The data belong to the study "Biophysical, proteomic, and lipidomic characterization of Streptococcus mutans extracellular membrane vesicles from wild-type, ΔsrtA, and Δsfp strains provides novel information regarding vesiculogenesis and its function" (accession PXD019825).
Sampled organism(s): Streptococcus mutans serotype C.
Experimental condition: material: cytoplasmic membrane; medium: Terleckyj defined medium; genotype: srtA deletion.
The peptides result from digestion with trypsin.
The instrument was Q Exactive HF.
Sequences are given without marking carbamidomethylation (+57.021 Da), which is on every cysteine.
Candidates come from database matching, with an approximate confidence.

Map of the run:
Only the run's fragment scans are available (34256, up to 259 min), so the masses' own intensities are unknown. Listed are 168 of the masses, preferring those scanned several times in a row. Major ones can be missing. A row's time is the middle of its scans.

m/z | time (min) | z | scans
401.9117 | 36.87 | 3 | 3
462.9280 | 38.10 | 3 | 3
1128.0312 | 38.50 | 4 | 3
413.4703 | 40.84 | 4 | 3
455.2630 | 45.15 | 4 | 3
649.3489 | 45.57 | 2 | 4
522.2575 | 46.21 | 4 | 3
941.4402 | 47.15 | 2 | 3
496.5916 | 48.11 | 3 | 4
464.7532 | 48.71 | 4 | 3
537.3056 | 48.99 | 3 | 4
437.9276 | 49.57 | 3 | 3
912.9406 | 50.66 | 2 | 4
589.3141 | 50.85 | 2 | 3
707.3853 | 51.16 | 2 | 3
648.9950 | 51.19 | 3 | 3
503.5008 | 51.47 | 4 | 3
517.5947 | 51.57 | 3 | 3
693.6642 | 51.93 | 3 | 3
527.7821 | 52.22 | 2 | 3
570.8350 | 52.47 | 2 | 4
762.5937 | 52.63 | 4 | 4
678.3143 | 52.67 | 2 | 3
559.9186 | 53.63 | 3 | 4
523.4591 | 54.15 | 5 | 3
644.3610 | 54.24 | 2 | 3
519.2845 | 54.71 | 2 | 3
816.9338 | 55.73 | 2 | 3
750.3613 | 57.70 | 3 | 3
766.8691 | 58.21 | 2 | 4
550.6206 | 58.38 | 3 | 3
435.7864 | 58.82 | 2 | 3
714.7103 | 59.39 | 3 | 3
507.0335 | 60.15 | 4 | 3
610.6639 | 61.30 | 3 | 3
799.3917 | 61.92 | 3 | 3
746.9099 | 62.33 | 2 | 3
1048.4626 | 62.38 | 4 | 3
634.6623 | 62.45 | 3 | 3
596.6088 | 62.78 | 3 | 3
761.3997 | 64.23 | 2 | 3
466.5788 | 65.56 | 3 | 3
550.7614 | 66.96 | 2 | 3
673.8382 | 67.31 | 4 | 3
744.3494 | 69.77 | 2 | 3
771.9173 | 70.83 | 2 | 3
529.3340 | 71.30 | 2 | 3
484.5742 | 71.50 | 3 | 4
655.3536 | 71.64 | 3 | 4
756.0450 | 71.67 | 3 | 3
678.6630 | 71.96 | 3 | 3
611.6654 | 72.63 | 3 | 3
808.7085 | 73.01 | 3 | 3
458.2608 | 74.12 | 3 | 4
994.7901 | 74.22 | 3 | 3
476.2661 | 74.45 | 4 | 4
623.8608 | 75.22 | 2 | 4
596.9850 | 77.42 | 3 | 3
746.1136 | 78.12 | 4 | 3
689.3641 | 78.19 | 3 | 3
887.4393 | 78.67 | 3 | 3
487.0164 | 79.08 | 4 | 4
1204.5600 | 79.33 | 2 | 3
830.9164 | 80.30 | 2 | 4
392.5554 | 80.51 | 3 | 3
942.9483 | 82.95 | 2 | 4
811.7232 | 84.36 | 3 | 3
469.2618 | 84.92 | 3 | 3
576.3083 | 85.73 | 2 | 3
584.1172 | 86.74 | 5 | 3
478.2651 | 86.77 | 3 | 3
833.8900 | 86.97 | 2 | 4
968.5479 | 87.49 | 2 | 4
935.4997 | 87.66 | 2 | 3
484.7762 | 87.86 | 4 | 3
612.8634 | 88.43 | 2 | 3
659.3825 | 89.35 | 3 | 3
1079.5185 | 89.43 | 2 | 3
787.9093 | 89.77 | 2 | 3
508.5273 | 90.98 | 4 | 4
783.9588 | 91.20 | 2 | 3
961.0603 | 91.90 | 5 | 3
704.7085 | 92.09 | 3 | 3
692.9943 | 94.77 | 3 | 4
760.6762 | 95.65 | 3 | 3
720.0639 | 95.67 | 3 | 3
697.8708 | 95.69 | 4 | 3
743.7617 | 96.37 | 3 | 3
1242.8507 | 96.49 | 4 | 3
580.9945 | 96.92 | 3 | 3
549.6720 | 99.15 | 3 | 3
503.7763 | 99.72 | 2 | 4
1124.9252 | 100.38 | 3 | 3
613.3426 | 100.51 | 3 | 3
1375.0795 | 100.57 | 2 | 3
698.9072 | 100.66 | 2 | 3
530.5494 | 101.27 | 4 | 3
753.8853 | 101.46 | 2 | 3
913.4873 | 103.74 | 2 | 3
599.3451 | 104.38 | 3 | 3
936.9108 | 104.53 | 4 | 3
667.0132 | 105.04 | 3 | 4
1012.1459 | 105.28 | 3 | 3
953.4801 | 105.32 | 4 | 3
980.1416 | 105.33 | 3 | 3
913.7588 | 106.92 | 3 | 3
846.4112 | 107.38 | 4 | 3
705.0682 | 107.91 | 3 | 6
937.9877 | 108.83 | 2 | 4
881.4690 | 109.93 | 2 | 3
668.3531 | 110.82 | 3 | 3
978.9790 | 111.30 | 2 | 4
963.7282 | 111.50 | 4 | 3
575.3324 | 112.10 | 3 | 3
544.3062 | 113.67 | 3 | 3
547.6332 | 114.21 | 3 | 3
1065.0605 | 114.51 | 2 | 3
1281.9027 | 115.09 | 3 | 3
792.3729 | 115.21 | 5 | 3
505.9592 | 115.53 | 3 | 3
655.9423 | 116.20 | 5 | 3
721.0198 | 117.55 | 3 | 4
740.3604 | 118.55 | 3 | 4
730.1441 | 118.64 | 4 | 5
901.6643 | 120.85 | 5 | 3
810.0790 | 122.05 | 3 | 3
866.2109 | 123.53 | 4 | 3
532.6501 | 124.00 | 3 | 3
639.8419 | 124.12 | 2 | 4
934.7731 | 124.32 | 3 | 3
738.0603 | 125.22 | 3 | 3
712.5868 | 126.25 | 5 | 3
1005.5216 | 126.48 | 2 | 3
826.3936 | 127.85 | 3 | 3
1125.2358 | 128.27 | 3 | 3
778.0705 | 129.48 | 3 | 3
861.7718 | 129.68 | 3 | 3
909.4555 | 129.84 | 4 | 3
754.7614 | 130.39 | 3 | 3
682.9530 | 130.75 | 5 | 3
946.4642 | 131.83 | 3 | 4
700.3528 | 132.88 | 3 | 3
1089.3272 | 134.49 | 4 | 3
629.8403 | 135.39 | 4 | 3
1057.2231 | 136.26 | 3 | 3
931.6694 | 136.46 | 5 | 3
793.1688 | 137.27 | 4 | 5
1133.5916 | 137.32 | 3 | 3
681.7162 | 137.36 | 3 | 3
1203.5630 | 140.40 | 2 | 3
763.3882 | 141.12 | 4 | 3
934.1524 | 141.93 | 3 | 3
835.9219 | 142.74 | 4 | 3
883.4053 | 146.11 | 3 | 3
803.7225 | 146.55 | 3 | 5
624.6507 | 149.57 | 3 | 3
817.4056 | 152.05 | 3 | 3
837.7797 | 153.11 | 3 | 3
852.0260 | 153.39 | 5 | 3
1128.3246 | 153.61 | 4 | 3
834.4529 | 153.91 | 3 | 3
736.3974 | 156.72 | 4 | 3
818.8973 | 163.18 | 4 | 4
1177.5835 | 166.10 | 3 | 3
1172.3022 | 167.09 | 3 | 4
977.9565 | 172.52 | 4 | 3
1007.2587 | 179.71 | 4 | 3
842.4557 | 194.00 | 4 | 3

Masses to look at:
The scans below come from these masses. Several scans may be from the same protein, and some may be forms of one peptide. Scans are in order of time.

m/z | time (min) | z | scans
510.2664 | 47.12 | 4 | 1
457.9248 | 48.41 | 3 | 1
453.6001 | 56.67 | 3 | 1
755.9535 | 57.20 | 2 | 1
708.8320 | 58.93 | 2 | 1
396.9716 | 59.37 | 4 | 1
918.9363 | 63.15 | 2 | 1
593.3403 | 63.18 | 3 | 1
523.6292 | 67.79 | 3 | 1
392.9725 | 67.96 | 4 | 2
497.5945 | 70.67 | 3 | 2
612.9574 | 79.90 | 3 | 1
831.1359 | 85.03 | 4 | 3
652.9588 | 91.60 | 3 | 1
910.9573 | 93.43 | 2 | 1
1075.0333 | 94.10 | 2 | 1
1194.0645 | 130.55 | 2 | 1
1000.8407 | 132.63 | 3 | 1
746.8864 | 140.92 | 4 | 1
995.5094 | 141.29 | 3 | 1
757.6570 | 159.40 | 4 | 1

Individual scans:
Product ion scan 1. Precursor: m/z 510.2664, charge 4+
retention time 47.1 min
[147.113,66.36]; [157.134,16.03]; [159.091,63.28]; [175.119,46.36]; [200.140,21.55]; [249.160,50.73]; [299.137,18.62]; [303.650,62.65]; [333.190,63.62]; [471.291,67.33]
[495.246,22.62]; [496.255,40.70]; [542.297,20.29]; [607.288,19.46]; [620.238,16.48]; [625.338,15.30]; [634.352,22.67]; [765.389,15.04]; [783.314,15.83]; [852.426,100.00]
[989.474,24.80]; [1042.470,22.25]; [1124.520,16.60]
Assignments:
y1 147.113
a2 157.134
W immonium 159.091
AK internal 200.140
y2 333.190
y3 496.255
b5 542.297
y4-17 607.288
b12-18^2+ 634.352
y8 1042.470
y9-17 1124.520
ID: IAKDNLNKVGMTEQYWK
Match confidence: 0.90
Protein: Amino acid ABC transporter ATP-binding protein (IGS65_006615, A0AAX1K0U5)

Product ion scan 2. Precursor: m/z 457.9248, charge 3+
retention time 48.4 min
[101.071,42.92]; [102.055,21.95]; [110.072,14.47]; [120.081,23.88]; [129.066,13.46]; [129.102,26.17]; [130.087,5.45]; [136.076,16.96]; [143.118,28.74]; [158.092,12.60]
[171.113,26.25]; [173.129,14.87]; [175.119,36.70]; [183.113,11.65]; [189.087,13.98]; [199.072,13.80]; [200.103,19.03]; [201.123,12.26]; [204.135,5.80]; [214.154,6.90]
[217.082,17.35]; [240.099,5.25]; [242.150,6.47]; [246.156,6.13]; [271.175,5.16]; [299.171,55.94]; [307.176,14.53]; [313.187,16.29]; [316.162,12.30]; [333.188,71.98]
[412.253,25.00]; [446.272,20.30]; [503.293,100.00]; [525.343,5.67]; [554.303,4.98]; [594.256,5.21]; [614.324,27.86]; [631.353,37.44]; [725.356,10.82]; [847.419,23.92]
Assignments:
Q immonium 101.071
E immonium 102.055
a2 143.118
y1-17 158.092
b2 171.113
IS-28 internal 173.129
y1 175.119
IS-18 internal 183.113
SE-28 internal 189.087
SE-18 internal 199.072
AQ internal 200.103
IS internal 201.123
QL-28 internal 214.154
SE internal 217.082
QL internal 242.150
y2 246.156
a3 271.175
b3 299.171
y6-18^2+ 307.176
AQL internal 313.187
y3-17 316.162
y3 333.188
b4 412.253
y4 446.272
y5 503.293
b5 525.343
y6-17 614.324
y6 631.353
y8 847.419
ID: VAQLISEQGISAR
Match confidence: 0.99
Protein: NAD(P)-binding domain-containing protein (SMU_796, Q8DUU7)

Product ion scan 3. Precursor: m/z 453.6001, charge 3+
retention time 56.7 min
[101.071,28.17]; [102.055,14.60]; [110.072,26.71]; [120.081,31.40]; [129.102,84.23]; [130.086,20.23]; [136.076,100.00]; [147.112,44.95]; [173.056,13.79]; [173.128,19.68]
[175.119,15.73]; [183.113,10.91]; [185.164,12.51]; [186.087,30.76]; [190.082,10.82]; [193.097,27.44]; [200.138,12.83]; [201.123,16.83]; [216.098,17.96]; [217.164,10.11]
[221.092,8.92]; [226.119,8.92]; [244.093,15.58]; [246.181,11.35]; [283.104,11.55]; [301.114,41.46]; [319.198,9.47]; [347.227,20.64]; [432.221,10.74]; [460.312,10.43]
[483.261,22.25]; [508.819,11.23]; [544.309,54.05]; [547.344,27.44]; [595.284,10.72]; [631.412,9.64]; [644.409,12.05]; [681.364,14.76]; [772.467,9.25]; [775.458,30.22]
Assignments:
E immonium 102.055
y1-18 129.102
y1-17 130.086
y1 147.112
a2 216.098
b2 244.093
y2 246.181
y3 347.227
y4 460.312
y9^2+ 508.819
y5 547.344
y7 775.458
ID: NEVLKDISLTVK
Match confidence: 0.99
Protein: Amino acid ABC transporter ATP-binding protein (IGS65_006615, A0AAX1K0U5)
Looks chimeric with: DGQVIGYLGQVHPQTAK, charge 4, m/z 453.49; its peaks: b2 173.056, b3 301.114, y3 319.198, y5 544.309, y6 681.364

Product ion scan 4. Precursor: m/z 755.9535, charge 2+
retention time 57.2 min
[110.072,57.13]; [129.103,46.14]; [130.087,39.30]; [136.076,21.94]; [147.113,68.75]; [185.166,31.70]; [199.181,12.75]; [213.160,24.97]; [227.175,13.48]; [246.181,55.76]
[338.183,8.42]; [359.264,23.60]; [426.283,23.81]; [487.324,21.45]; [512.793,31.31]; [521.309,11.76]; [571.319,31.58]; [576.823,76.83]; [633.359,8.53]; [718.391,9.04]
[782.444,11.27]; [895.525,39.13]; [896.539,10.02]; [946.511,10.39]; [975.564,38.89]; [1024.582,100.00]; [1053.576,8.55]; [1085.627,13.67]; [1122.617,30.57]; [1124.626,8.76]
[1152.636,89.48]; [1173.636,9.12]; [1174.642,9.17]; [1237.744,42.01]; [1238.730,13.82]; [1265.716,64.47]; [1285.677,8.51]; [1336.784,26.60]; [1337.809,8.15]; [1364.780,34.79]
Assignments:
y1-18 129.103
y1-17 130.087
y1 147.113
a2 185.166
b2 213.160
y2 246.181
y3 359.264
b4 426.283
y4 487.324
b10^2+ 512.793
b11^2+ 576.823
b12^2+ 633.359
b8 782.444
b9 895.525
b10 1024.582
y10 1085.627
b11 1152.636
b12 1265.716
b13 1364.780
ID: VLGRPATSLEQLVK
Match confidence: 0.99
Protein: NAD(P)-binding domain-containing protein (SMU_796, Q8DUU7)

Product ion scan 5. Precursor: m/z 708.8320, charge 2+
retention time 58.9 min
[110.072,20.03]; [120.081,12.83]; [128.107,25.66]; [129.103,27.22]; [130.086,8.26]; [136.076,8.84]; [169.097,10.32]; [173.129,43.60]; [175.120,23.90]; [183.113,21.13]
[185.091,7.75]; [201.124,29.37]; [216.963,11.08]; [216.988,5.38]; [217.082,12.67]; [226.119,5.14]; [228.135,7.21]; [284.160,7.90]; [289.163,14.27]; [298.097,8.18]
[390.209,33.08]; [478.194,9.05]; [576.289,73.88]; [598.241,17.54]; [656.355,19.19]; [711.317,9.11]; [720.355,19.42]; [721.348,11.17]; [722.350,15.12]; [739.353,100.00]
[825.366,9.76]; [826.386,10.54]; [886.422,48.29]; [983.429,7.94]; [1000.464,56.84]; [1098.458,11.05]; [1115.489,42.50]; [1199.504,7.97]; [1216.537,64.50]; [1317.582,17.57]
Assignments:
F immonium 120.081
Y immonium 136.076
a2 173.129
y1 175.120
b2-18 183.113
b2 201.124
TD internal 217.082
b3-18 284.160
y2 289.163
y3 390.209
TDNF internal 478.194
y4 576.289
y5-18 721.348
y5 739.353
y6 886.422
y7-17 983.429
y7 1000.464
y8-17 1098.458
y8 1115.489
y9-17 1199.504
y9 1216.537
y10 1317.582
ID: VTTDNFYWTNR
Match confidence: 0.99
Protein: Dipeptidase (SMU_1303c, Q8DTN0)

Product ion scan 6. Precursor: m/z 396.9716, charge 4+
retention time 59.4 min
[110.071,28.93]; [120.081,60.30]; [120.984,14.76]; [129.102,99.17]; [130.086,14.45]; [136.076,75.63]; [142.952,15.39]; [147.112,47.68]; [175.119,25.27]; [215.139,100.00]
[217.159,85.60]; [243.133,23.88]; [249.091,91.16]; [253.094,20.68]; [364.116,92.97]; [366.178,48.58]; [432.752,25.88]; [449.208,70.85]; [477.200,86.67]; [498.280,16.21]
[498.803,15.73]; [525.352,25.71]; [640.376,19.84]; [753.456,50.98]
Assignments:
H immonium 110.071
y1-18 129.102
y1-17 130.086
y1 147.112
LE-28 internal 215.139
LE internal 243.133
b2 249.091
DH internal 253.094
b3 364.116
IDH internal 366.178
y7-18^2+ 432.752
a4 449.208
b4 477.200
y4 525.352
y5 640.376
y6 753.456
ID: M(ox)TDIILEIDHLKK
Match confidence: 0.99
Protein: Amino acid ABC transporter ATP-binding protein (IGS65_006615, A0AAX1K0U5)

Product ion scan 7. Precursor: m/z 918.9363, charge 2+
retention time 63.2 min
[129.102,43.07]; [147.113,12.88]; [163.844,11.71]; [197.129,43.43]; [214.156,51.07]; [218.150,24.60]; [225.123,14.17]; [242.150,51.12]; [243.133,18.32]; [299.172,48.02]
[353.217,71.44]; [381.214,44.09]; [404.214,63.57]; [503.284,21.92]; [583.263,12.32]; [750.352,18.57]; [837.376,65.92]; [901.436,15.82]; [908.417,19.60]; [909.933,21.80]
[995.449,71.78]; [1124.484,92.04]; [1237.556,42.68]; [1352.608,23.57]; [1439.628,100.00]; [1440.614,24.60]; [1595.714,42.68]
Assignments:
y1-18 129.102
y1 147.113
a2 214.156
y2 218.150
b2-17 225.123
b2 242.150
IE internal 243.133
b3 299.172
b4-17 381.214
y4 404.214
y5 503.284
b6-17 583.263
y7 750.352
y8 837.376
y9 908.417
precursor-18^2+ 909.933
y10 995.449
y11 1124.484
y12 1237.556
y13 1352.608
y14 1439.628
y16 1595.714
ID: QLGVSDIESASCSVGEAK
Match confidence: 0.99
Protein: PTS sugar transporter subunit IIB (rmpB, Q93DB0)

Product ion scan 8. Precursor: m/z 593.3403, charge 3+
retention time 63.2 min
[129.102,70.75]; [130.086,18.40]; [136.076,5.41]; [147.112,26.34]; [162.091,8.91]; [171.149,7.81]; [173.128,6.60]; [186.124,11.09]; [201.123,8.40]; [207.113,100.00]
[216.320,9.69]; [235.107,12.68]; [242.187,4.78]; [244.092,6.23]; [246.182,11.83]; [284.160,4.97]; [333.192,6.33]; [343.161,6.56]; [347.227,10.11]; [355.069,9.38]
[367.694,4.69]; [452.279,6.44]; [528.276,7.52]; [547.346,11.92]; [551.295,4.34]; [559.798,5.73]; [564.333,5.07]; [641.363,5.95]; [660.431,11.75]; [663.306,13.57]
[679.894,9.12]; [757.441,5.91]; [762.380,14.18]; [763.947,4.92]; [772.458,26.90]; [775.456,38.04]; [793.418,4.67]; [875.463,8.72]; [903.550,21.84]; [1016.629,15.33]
Against scan 3, the neutral mass is about 419.22 Da heavier. Shared peaks include that scan's y1, y2, y3, y5 and y7. Moved by the same mass: scan 3's b2 to 663.306 (b6 here).
Assignments:
y1-18 129.102
y1-17 130.086
y1 147.112
IS-28 internal 173.128
GK internal 186.124
IS internal 201.123
a2 207.113
b2 235.107
LK internal 242.187
NE internal 244.092
y2 246.182
FGK internal 333.192
NEV internal 343.161
y3 347.227
y8^2+ 452.279
y5 547.346
b10^2+ 559.798
y15^3+ 564.333
y6 660.431
b6 663.306
y12^2+ 679.894
y7-18 757.441
b7 762.380
y14-17^2+ 763.947
y14^2+ 772.458
y7 775.456
b8 875.463
y8 903.550
y9 1016.629
ID: SFGKNEVLKDISLTVK
Match confidence: 0.99
Protein: Amino acid ABC transporter ATP-binding protein (IGS65_006615, A0AAX1K0U5)

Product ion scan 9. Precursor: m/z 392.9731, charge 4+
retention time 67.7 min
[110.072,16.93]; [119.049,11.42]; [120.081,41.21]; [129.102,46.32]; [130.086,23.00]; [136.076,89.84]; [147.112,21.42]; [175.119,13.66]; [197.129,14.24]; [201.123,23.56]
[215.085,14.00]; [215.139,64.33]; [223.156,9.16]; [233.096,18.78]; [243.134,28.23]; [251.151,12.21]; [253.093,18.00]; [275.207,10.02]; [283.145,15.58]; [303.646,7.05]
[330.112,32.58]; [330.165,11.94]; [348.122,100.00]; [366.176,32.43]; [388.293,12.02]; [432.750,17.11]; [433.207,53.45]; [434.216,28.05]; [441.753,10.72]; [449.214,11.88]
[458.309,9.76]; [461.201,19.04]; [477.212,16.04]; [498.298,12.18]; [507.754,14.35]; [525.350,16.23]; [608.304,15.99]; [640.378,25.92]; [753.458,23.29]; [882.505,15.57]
Compared with scan 6, this peptide measures about 15.99 Da lighter. Recurring here: that scan's y1, y4, y5 and y6. Moved by the same mass: that scan's b2 to 233.096, b3 to 348.122, b4 to 461.201.
Assignments:
H immonium 110.072
y1-18 129.102
y1-17 130.086
y1 147.112
b2-18 215.085
b2 233.096
y2 275.207
b3-18 330.112
TDI internal 330.165
b3 348.122
IDH internal 366.176
y3 388.293
y7-18^2+ 432.750
y7^2+ 441.753
b4 461.201
y8^2+ 498.298
y4 525.350
y5 640.378
y6 753.458
y7 882.505
ID: MTDIILEIDHLKK
Match confidence: 0.99
Protein: Amino acid ABC transporter ATP-binding protein (IGS65_006615, A0AAX1K0U5)

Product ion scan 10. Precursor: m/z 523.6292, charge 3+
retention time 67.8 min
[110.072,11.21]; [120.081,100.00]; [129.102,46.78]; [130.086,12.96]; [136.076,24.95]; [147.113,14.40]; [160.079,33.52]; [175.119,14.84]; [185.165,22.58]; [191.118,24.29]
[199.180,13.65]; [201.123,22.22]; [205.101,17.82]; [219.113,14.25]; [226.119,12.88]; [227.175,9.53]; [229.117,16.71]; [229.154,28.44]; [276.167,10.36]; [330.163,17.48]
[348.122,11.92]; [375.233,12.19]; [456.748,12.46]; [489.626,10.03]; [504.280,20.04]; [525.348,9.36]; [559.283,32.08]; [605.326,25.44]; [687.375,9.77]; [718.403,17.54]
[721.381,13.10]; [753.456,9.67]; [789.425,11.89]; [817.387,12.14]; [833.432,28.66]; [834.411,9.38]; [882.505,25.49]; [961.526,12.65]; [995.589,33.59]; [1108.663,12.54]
Same neutral mass as scan 9, at another charge and at about the same time. Shared peaks include scan 9's b3, y1, y4, y6 and y7.
Assignments:
H immonium 110.072
y1-18 129.102
y1-17 130.086
y1 147.113
a2 205.101
TDI internal 330.163
b3 348.122
y4 525.348
b6 687.375
y6 753.456
y7 882.505
y8 995.589
y9 1108.663
ID: MTDIILEIDHLKK
Match confidence: 0.99
Protein: Amino acid ABC transporter ATP-binding protein (IGS65_006615, A0AAX1K0U5)
Looks chimeric with: FAM(ox)ELKDLTELSR, charge 3, m/z 523.60; its peaks: y1 175.119, b2 219.113, y3 375.233, y4 504.280, y5 605.326, y7 833.432, y8 961.526

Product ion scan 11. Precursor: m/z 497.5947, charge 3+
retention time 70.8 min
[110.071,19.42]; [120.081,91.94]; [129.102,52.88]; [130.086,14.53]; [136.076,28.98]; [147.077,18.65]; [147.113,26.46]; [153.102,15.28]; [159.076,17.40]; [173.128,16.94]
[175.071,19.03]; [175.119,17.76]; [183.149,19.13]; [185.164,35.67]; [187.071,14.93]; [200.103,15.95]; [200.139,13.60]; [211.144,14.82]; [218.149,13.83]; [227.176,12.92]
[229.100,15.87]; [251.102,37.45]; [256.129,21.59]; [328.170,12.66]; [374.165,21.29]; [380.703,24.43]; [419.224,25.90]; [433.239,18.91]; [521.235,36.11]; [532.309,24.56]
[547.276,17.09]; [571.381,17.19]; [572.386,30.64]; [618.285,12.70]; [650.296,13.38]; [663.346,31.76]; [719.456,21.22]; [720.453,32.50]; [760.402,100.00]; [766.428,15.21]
Assignments:
F immonium 120.081
y1-18 129.102
y1-17 130.086
a2 147.077
y1 147.113
SA internal 159.076
b2 175.071
PL-28 internal 183.149
AQ internal 200.103
y2-18 200.139
PL internal 211.144
y2 218.149
PM internal 229.100
PMV internal 328.170
b4 374.165
y7^2+ 380.703
y4 433.239
b5 521.235
y5 532.309
b6 618.285
y6 663.346
y7 760.402
ID: SSAQFPLPMVNTAK
Match confidence: 0.99
Protein: DUF2079 domain-containing protein (IGS65_007160, A0AAX1K143)

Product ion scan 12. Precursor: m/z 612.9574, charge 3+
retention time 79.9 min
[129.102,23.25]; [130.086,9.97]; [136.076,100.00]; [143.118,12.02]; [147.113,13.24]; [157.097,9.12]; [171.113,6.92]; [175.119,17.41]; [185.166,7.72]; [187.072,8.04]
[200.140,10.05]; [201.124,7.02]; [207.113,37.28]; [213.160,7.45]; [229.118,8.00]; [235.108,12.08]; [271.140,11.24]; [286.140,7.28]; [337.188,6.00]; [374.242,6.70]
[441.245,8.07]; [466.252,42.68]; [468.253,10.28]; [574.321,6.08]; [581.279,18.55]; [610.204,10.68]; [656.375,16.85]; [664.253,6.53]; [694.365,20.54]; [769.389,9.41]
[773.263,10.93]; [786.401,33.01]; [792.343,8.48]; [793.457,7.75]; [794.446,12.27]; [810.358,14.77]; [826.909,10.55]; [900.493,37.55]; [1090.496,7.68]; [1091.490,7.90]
Assignments:
y1-18 129.102
y1-17 130.086
y1 147.113
y2-18 200.140
y2-17 201.124
b5-17 468.253
ID: QLGVSDIESASCSVGEAK
Match confidence: 0.60
Lower-ranked matches: other (0.40)
Protein: PTS sugar transporter subunit IIB (rmpB, Q93DB0), if the peptide is right

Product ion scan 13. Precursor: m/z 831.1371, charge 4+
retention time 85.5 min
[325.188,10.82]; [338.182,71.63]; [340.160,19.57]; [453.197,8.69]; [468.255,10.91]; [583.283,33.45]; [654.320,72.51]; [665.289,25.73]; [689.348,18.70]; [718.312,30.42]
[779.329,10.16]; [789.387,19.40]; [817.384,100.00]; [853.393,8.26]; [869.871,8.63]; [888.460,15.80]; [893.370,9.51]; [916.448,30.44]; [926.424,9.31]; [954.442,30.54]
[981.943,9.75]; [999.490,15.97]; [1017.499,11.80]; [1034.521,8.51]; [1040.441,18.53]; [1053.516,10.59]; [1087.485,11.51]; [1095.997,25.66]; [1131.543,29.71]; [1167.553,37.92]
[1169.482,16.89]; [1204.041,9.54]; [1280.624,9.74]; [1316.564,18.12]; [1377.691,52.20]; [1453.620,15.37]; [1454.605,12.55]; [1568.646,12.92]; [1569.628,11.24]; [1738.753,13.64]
Assignments:
y2 338.182
PNQ internal 340.160
b4 468.255
b5 583.283
b6 654.320
y5 665.289
y11-18^2+ 718.312
y6 779.329
a7 789.387
b7 817.384
y14^2+ 869.871
a8 888.460
y7 893.370
b8 916.448
y15^2+ 926.424
y16-17^2+ 981.943
b9-18 999.490
b9 1017.499
y8 1040.441
y18-17^2+ 1087.485
y18^2+ 1095.997
b10 1131.543
y9 1169.482
y10 1316.564
y11 1453.620
y12 1568.646
y14 1738.753
ID: RVPDDAYVTNPNQLGIDHFEFNNPDDYR
Match confidence: 0.99
Protein: Dipeptidase (SMU_1303c, Q8DTN0)

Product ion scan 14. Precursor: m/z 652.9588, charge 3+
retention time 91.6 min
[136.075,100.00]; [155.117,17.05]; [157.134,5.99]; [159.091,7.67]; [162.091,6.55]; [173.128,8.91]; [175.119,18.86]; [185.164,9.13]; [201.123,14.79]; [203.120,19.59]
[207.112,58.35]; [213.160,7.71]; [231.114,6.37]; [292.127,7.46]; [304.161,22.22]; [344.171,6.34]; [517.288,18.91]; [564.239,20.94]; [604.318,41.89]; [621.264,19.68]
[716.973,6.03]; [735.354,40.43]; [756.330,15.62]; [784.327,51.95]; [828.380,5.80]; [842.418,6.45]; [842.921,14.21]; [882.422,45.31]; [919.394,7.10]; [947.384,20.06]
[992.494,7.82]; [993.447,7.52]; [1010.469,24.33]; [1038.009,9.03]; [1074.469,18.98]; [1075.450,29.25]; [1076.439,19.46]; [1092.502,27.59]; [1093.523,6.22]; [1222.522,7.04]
Assignments: -
ID: unassigned

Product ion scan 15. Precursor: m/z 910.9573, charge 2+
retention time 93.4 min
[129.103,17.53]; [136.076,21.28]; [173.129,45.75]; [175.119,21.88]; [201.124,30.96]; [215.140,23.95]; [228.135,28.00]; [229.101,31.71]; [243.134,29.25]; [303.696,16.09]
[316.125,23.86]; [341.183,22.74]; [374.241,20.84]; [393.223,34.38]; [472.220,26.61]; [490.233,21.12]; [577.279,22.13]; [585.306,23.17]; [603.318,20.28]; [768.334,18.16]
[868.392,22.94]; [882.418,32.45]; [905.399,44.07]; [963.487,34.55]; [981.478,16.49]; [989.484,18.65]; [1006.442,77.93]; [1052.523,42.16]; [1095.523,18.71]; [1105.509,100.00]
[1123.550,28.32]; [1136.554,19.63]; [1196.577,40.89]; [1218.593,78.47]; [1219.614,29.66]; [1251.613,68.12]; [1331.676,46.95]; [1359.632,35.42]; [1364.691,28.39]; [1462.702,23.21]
Assignments:
VT-28 internal 173.129
y1 175.119
VT internal 201.124
LT internal 215.140
b4-18 341.183
y3 393.223
b5-18 472.220
b5 490.233
b6-18 585.306
b6 603.318
y6 768.334
y7 905.399
y8 1006.442
y9 1105.509
y10 1218.593
y11 1331.676
ID: SGLTMLIVTHEMDFAR
Match confidence: 0.99
Protein: Amino acid ABC transporter ATP-binding protein (IGS65_006615, A0AAX1K0U5)
Looks chimeric with: EDAFYTNLEFGTAGMR, charge 2, m/z 911.41; its peaks: y8 868.392, y9 981.478, y10 1095.523, y11 1196.577, y12 1359.632

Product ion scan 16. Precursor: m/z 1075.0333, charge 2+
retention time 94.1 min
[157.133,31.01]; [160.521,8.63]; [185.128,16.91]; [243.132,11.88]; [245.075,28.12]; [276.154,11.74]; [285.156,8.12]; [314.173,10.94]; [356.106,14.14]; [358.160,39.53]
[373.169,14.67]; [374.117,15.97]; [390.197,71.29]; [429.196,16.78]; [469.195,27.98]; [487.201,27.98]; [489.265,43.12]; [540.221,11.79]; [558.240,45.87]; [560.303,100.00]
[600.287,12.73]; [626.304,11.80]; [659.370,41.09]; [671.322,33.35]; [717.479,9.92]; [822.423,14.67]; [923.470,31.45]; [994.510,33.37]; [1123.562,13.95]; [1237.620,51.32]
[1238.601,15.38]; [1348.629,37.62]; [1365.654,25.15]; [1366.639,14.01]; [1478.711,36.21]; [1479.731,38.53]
Assignments:
a2 157.133
b2 185.128
LE internal 243.132
ED internal 245.075
y2 276.154
AVN internal 285.156
b3 314.173
EDE-18 internal 356.106
LED internal 358.160
y3-17 373.169
EDE internal 374.117
y3 390.197
b4 429.196
LEDE internal 487.201
y4 489.265
b5-18 540.221
b5 558.240
y5 560.303
y6 659.370
b6 671.322
y7 822.423
y8 923.470
y9 994.510
y10 1123.562
y12-17 1348.629
y12 1365.654
ID: ALEDELLQNEATYVAVNEK
Match confidence: 0.99
Protein: DUF2079 domain-containing protein (IGS65_007160, A0AAX1K143)

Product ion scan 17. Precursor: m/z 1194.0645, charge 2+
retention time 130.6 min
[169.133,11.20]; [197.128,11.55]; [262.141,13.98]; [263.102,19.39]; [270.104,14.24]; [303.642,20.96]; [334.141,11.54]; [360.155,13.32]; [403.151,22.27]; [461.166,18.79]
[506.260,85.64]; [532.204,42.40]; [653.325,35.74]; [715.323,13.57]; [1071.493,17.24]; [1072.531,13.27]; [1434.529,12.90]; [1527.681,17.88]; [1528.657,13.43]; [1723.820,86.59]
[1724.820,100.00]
Assignments: -
ID: no peptide assigned

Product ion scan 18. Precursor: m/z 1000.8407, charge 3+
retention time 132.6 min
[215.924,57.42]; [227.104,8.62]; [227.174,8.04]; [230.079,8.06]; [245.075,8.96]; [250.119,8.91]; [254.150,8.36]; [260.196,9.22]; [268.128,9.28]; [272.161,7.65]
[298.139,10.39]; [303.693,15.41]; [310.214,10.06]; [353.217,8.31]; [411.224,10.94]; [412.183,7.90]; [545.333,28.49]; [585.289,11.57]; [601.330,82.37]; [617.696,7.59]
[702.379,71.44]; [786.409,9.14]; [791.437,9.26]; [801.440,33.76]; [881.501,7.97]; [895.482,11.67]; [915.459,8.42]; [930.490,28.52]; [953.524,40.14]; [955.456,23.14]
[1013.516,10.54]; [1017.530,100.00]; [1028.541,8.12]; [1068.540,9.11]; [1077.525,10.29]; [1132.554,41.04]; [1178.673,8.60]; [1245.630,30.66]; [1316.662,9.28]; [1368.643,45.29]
Assignments:
b3-18 254.150
y2 260.196
b3 272.161
PEA internal 298.139
b4-18 353.217
PEAI internal 411.224
NPEA internal 412.183
y5 545.333
PTSALD internal 585.289
y7 791.437
b9 895.482
y9-64 953.524
y9 1017.530
y10 1132.554
y11 1245.630
y12 1316.662
ID: ALSVNPEAILFDEPTSALDPEM(ox)VGEVLK
Match confidence: 0.90
Protein: Amino acid ABC transporter ATP-binding protein (IGS65_006615, A0AAX1K0U5)
Looks chimeric with: ILTLEESLEFLNDDEYM(ox)EVTPESIR, charge 3, m/z 1001.14; its peaks: b2 227.174, y5 601.330, y6 702.379, y7 801.440, y8 930.490, y9 1077.525

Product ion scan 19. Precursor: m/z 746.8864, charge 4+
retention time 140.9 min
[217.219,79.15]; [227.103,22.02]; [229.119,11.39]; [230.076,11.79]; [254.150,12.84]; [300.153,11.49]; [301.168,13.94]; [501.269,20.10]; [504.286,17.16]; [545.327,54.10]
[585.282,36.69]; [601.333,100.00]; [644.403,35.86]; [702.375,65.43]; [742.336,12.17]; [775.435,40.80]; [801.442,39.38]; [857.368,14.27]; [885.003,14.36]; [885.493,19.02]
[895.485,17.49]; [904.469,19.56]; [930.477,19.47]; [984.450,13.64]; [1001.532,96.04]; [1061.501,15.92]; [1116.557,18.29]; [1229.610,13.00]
Against scan 18, the neutral mass is about 15.98 Da lighter. The peaks in common include scan 18's b9 and y5. Shifted by that mass: scan 18's y7 to 775.435, y9 to 1001.532, y10 to 1116.557.
Assignments:
b3-18 254.150
ALD internal 300.153
y9^2+ 501.269
y5 545.327
PTSALD internal 585.282
y7 775.435
b9 895.485
y9 1001.532
y10 1116.557
ID: ALSVNPEAILFDEPTSALDPEMVGEVLK
Match confidence: 0.90
Protein: Amino acid ABC transporter ATP-binding protein (IGS65_006615, A0AAX1K0U5)

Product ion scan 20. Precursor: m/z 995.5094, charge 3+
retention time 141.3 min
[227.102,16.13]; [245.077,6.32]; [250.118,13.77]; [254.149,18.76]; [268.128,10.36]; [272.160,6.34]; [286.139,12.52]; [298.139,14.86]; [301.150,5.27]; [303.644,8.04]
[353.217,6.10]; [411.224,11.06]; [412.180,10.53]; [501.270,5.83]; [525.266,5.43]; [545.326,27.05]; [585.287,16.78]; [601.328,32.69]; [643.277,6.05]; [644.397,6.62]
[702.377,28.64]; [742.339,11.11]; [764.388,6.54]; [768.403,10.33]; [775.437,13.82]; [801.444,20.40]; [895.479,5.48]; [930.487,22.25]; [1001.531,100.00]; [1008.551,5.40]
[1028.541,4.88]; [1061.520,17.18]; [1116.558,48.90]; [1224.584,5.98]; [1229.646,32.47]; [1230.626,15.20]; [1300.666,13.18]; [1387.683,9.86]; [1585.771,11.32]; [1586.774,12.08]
Same neutral mass as scan 19, at another charge and at about the same time. Recurring here: scan 19's b9, y5, y7, y9, y9^2+ and y10.
Assignments:
PE internal 227.102
DE internal 245.077
b3-18 254.149
PTS-18 internal 268.128
b3 272.160
PTS internal 286.139
PEA internal 298.139
SVN internal 301.150
b4-18 353.217
PEAI internal 411.224
NPEA internal 412.180
y9^2+ 501.270
y5 545.326
PTSALD internal 585.287
PEMVGE internal 643.277
y6 644.397
b8-18 764.388
y7 775.437
b9 895.479
y9 1001.531
y10 1116.558
y11 1229.646
y12 1300.666
ID: ALSVNPEAILFDEPTSALDPEMVGEVLK
Match confidence: 0.90
Protein: Amino acid ABC transporter ATP-binding protein (IGS65_006615, A0AAX1K0U5)
Looks chimeric with: ILTLEESLEFLNDDEYMEVTPESIR, charge 3, m/z 995.81; its peaks: y5 601.328, y6 702.377, y7 801.444, y8 930.487, y9 1061.520, y10 1224.584

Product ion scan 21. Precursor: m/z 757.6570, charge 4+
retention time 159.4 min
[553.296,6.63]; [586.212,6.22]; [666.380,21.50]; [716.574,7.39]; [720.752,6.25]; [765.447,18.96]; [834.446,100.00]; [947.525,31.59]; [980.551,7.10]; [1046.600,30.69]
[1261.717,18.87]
Assignments:
b6 553.296
b7 666.380
b8 765.447
y7 834.446
y8 947.525
b11 980.551
y9 1046.600
ID: VLGADPLVASGIGEEDMLTLVLPYIQSAR
Match confidence: 0.90
Protein: Dipeptidase (SMU_1303c, Q8DTN0)

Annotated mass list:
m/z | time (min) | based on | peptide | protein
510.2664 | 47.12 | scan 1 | IAKDNLNKVGMTEQYWK | Amino acid ABC transporter ATP-binding protein (A0AAX1K0U5)
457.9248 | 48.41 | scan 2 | VAQLISEQGISAR | NAD(P)-binding domain-containing protein (Q8DUU7)
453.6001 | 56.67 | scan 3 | NEVLKDISLTVK | Amino acid ABC transporter ATP-binding protein (A0AAX1K0U5)
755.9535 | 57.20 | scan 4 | VLGRPATSLEQLVK | NAD(P)-binding domain-containing protein (Q8DUU7)
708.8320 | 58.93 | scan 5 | VTTDNFYWTNR | Dipeptidase (Q8DTN0)
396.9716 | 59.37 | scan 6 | M(ox)TDIILEIDHLKK | Amino acid ABC transporter ATP-binding protein (A0AAX1K0U5)
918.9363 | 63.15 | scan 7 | QLGVSDIESASCSVGEAK | rmpB
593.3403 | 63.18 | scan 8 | SFGKNEVLKDISLTVK | Amino acid ABC transporter ATP-binding protein (A0AAX1K0U5)
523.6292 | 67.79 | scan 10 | MTDIILEIDHLKK | Amino acid ABC transporter ATP-binding protein (A0AAX1K0U5)
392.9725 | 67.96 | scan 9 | MTDIILEIDHLKK | Amino acid ABC transporter ATP-binding protein (A0AAX1K0U5)
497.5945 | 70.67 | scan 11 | SSAQFPLPMVNTAK | DUF2079 domain-containing protein (A0AAX1K143)
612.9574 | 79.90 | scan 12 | QLGVSDIESASCSVGEAK (uncertain) | rmpB, if the peptide is right
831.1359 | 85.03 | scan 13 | RVPDDAYVTNPNQLGIDHFEFNNPDDYR | Dipeptidase (Q8DTN0)
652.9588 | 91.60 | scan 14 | unlabelled | -
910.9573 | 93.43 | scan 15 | SGLTMLIVTHEMDFAR | Amino acid ABC transporter ATP-binding protein (A0AAX1K0U5)
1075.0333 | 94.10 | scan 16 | ALEDELLQNEATYVAVNEK | DUF2079 domain-containing protein (A0AAX1K143)
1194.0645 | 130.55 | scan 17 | unlabelled | -
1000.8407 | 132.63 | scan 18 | ALSVNPEAILFDEPTSALDPEM(ox)VGEVLK | Amino acid ABC transporter ATP-binding protein (A0AAX1K0U5)
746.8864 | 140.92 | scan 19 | ALSVNPEAILFDEPTSALDPEMVGEVLK | Amino acid ABC transporter ATP-binding protein (A0AAX1K0U5)
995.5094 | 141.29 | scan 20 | ALSVNPEAILFDEPTSALDPEMVGEVLK | Amino acid ABC transporter ATP-binding protein (A0AAX1K0U5)
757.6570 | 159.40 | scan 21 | VLGADPLVASGIGEEDMLTLVLPYIQSAR | Dipeptidase (Q8DTN0)

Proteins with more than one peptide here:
- Scans 1, 3, 6, 8, 9, 10, 15, 18, 19 and 20: 6 peptides of Amino acid ABC transporter ATP-binding protein (IGS65_006615, A0AAX1K0U5). These scans cover residues 1-29, 120-136, 155-182 and 190-205 of its 246 residues.
- Scans 2 and 4: 2 peptides of NAD(P)-binding domain-containing protein (SMU_796, Q8DUU7). These scans cover residues 15-27 and 261-274 of its 277 residues.
- Scans 5, 13 and 21: 3 peptides of Dipeptidase (SMU_1303c, Q8DTN0). These scans cover residues 104-132, 176-203 and 371-381 of its 466 residues.
- Scans 11 and 16: 2 peptides of DUF2079 domain-containing protein (IGS65_007160, A0AAX1K143). These scans cover residues 453-466 and 472-490 of its 523 residues.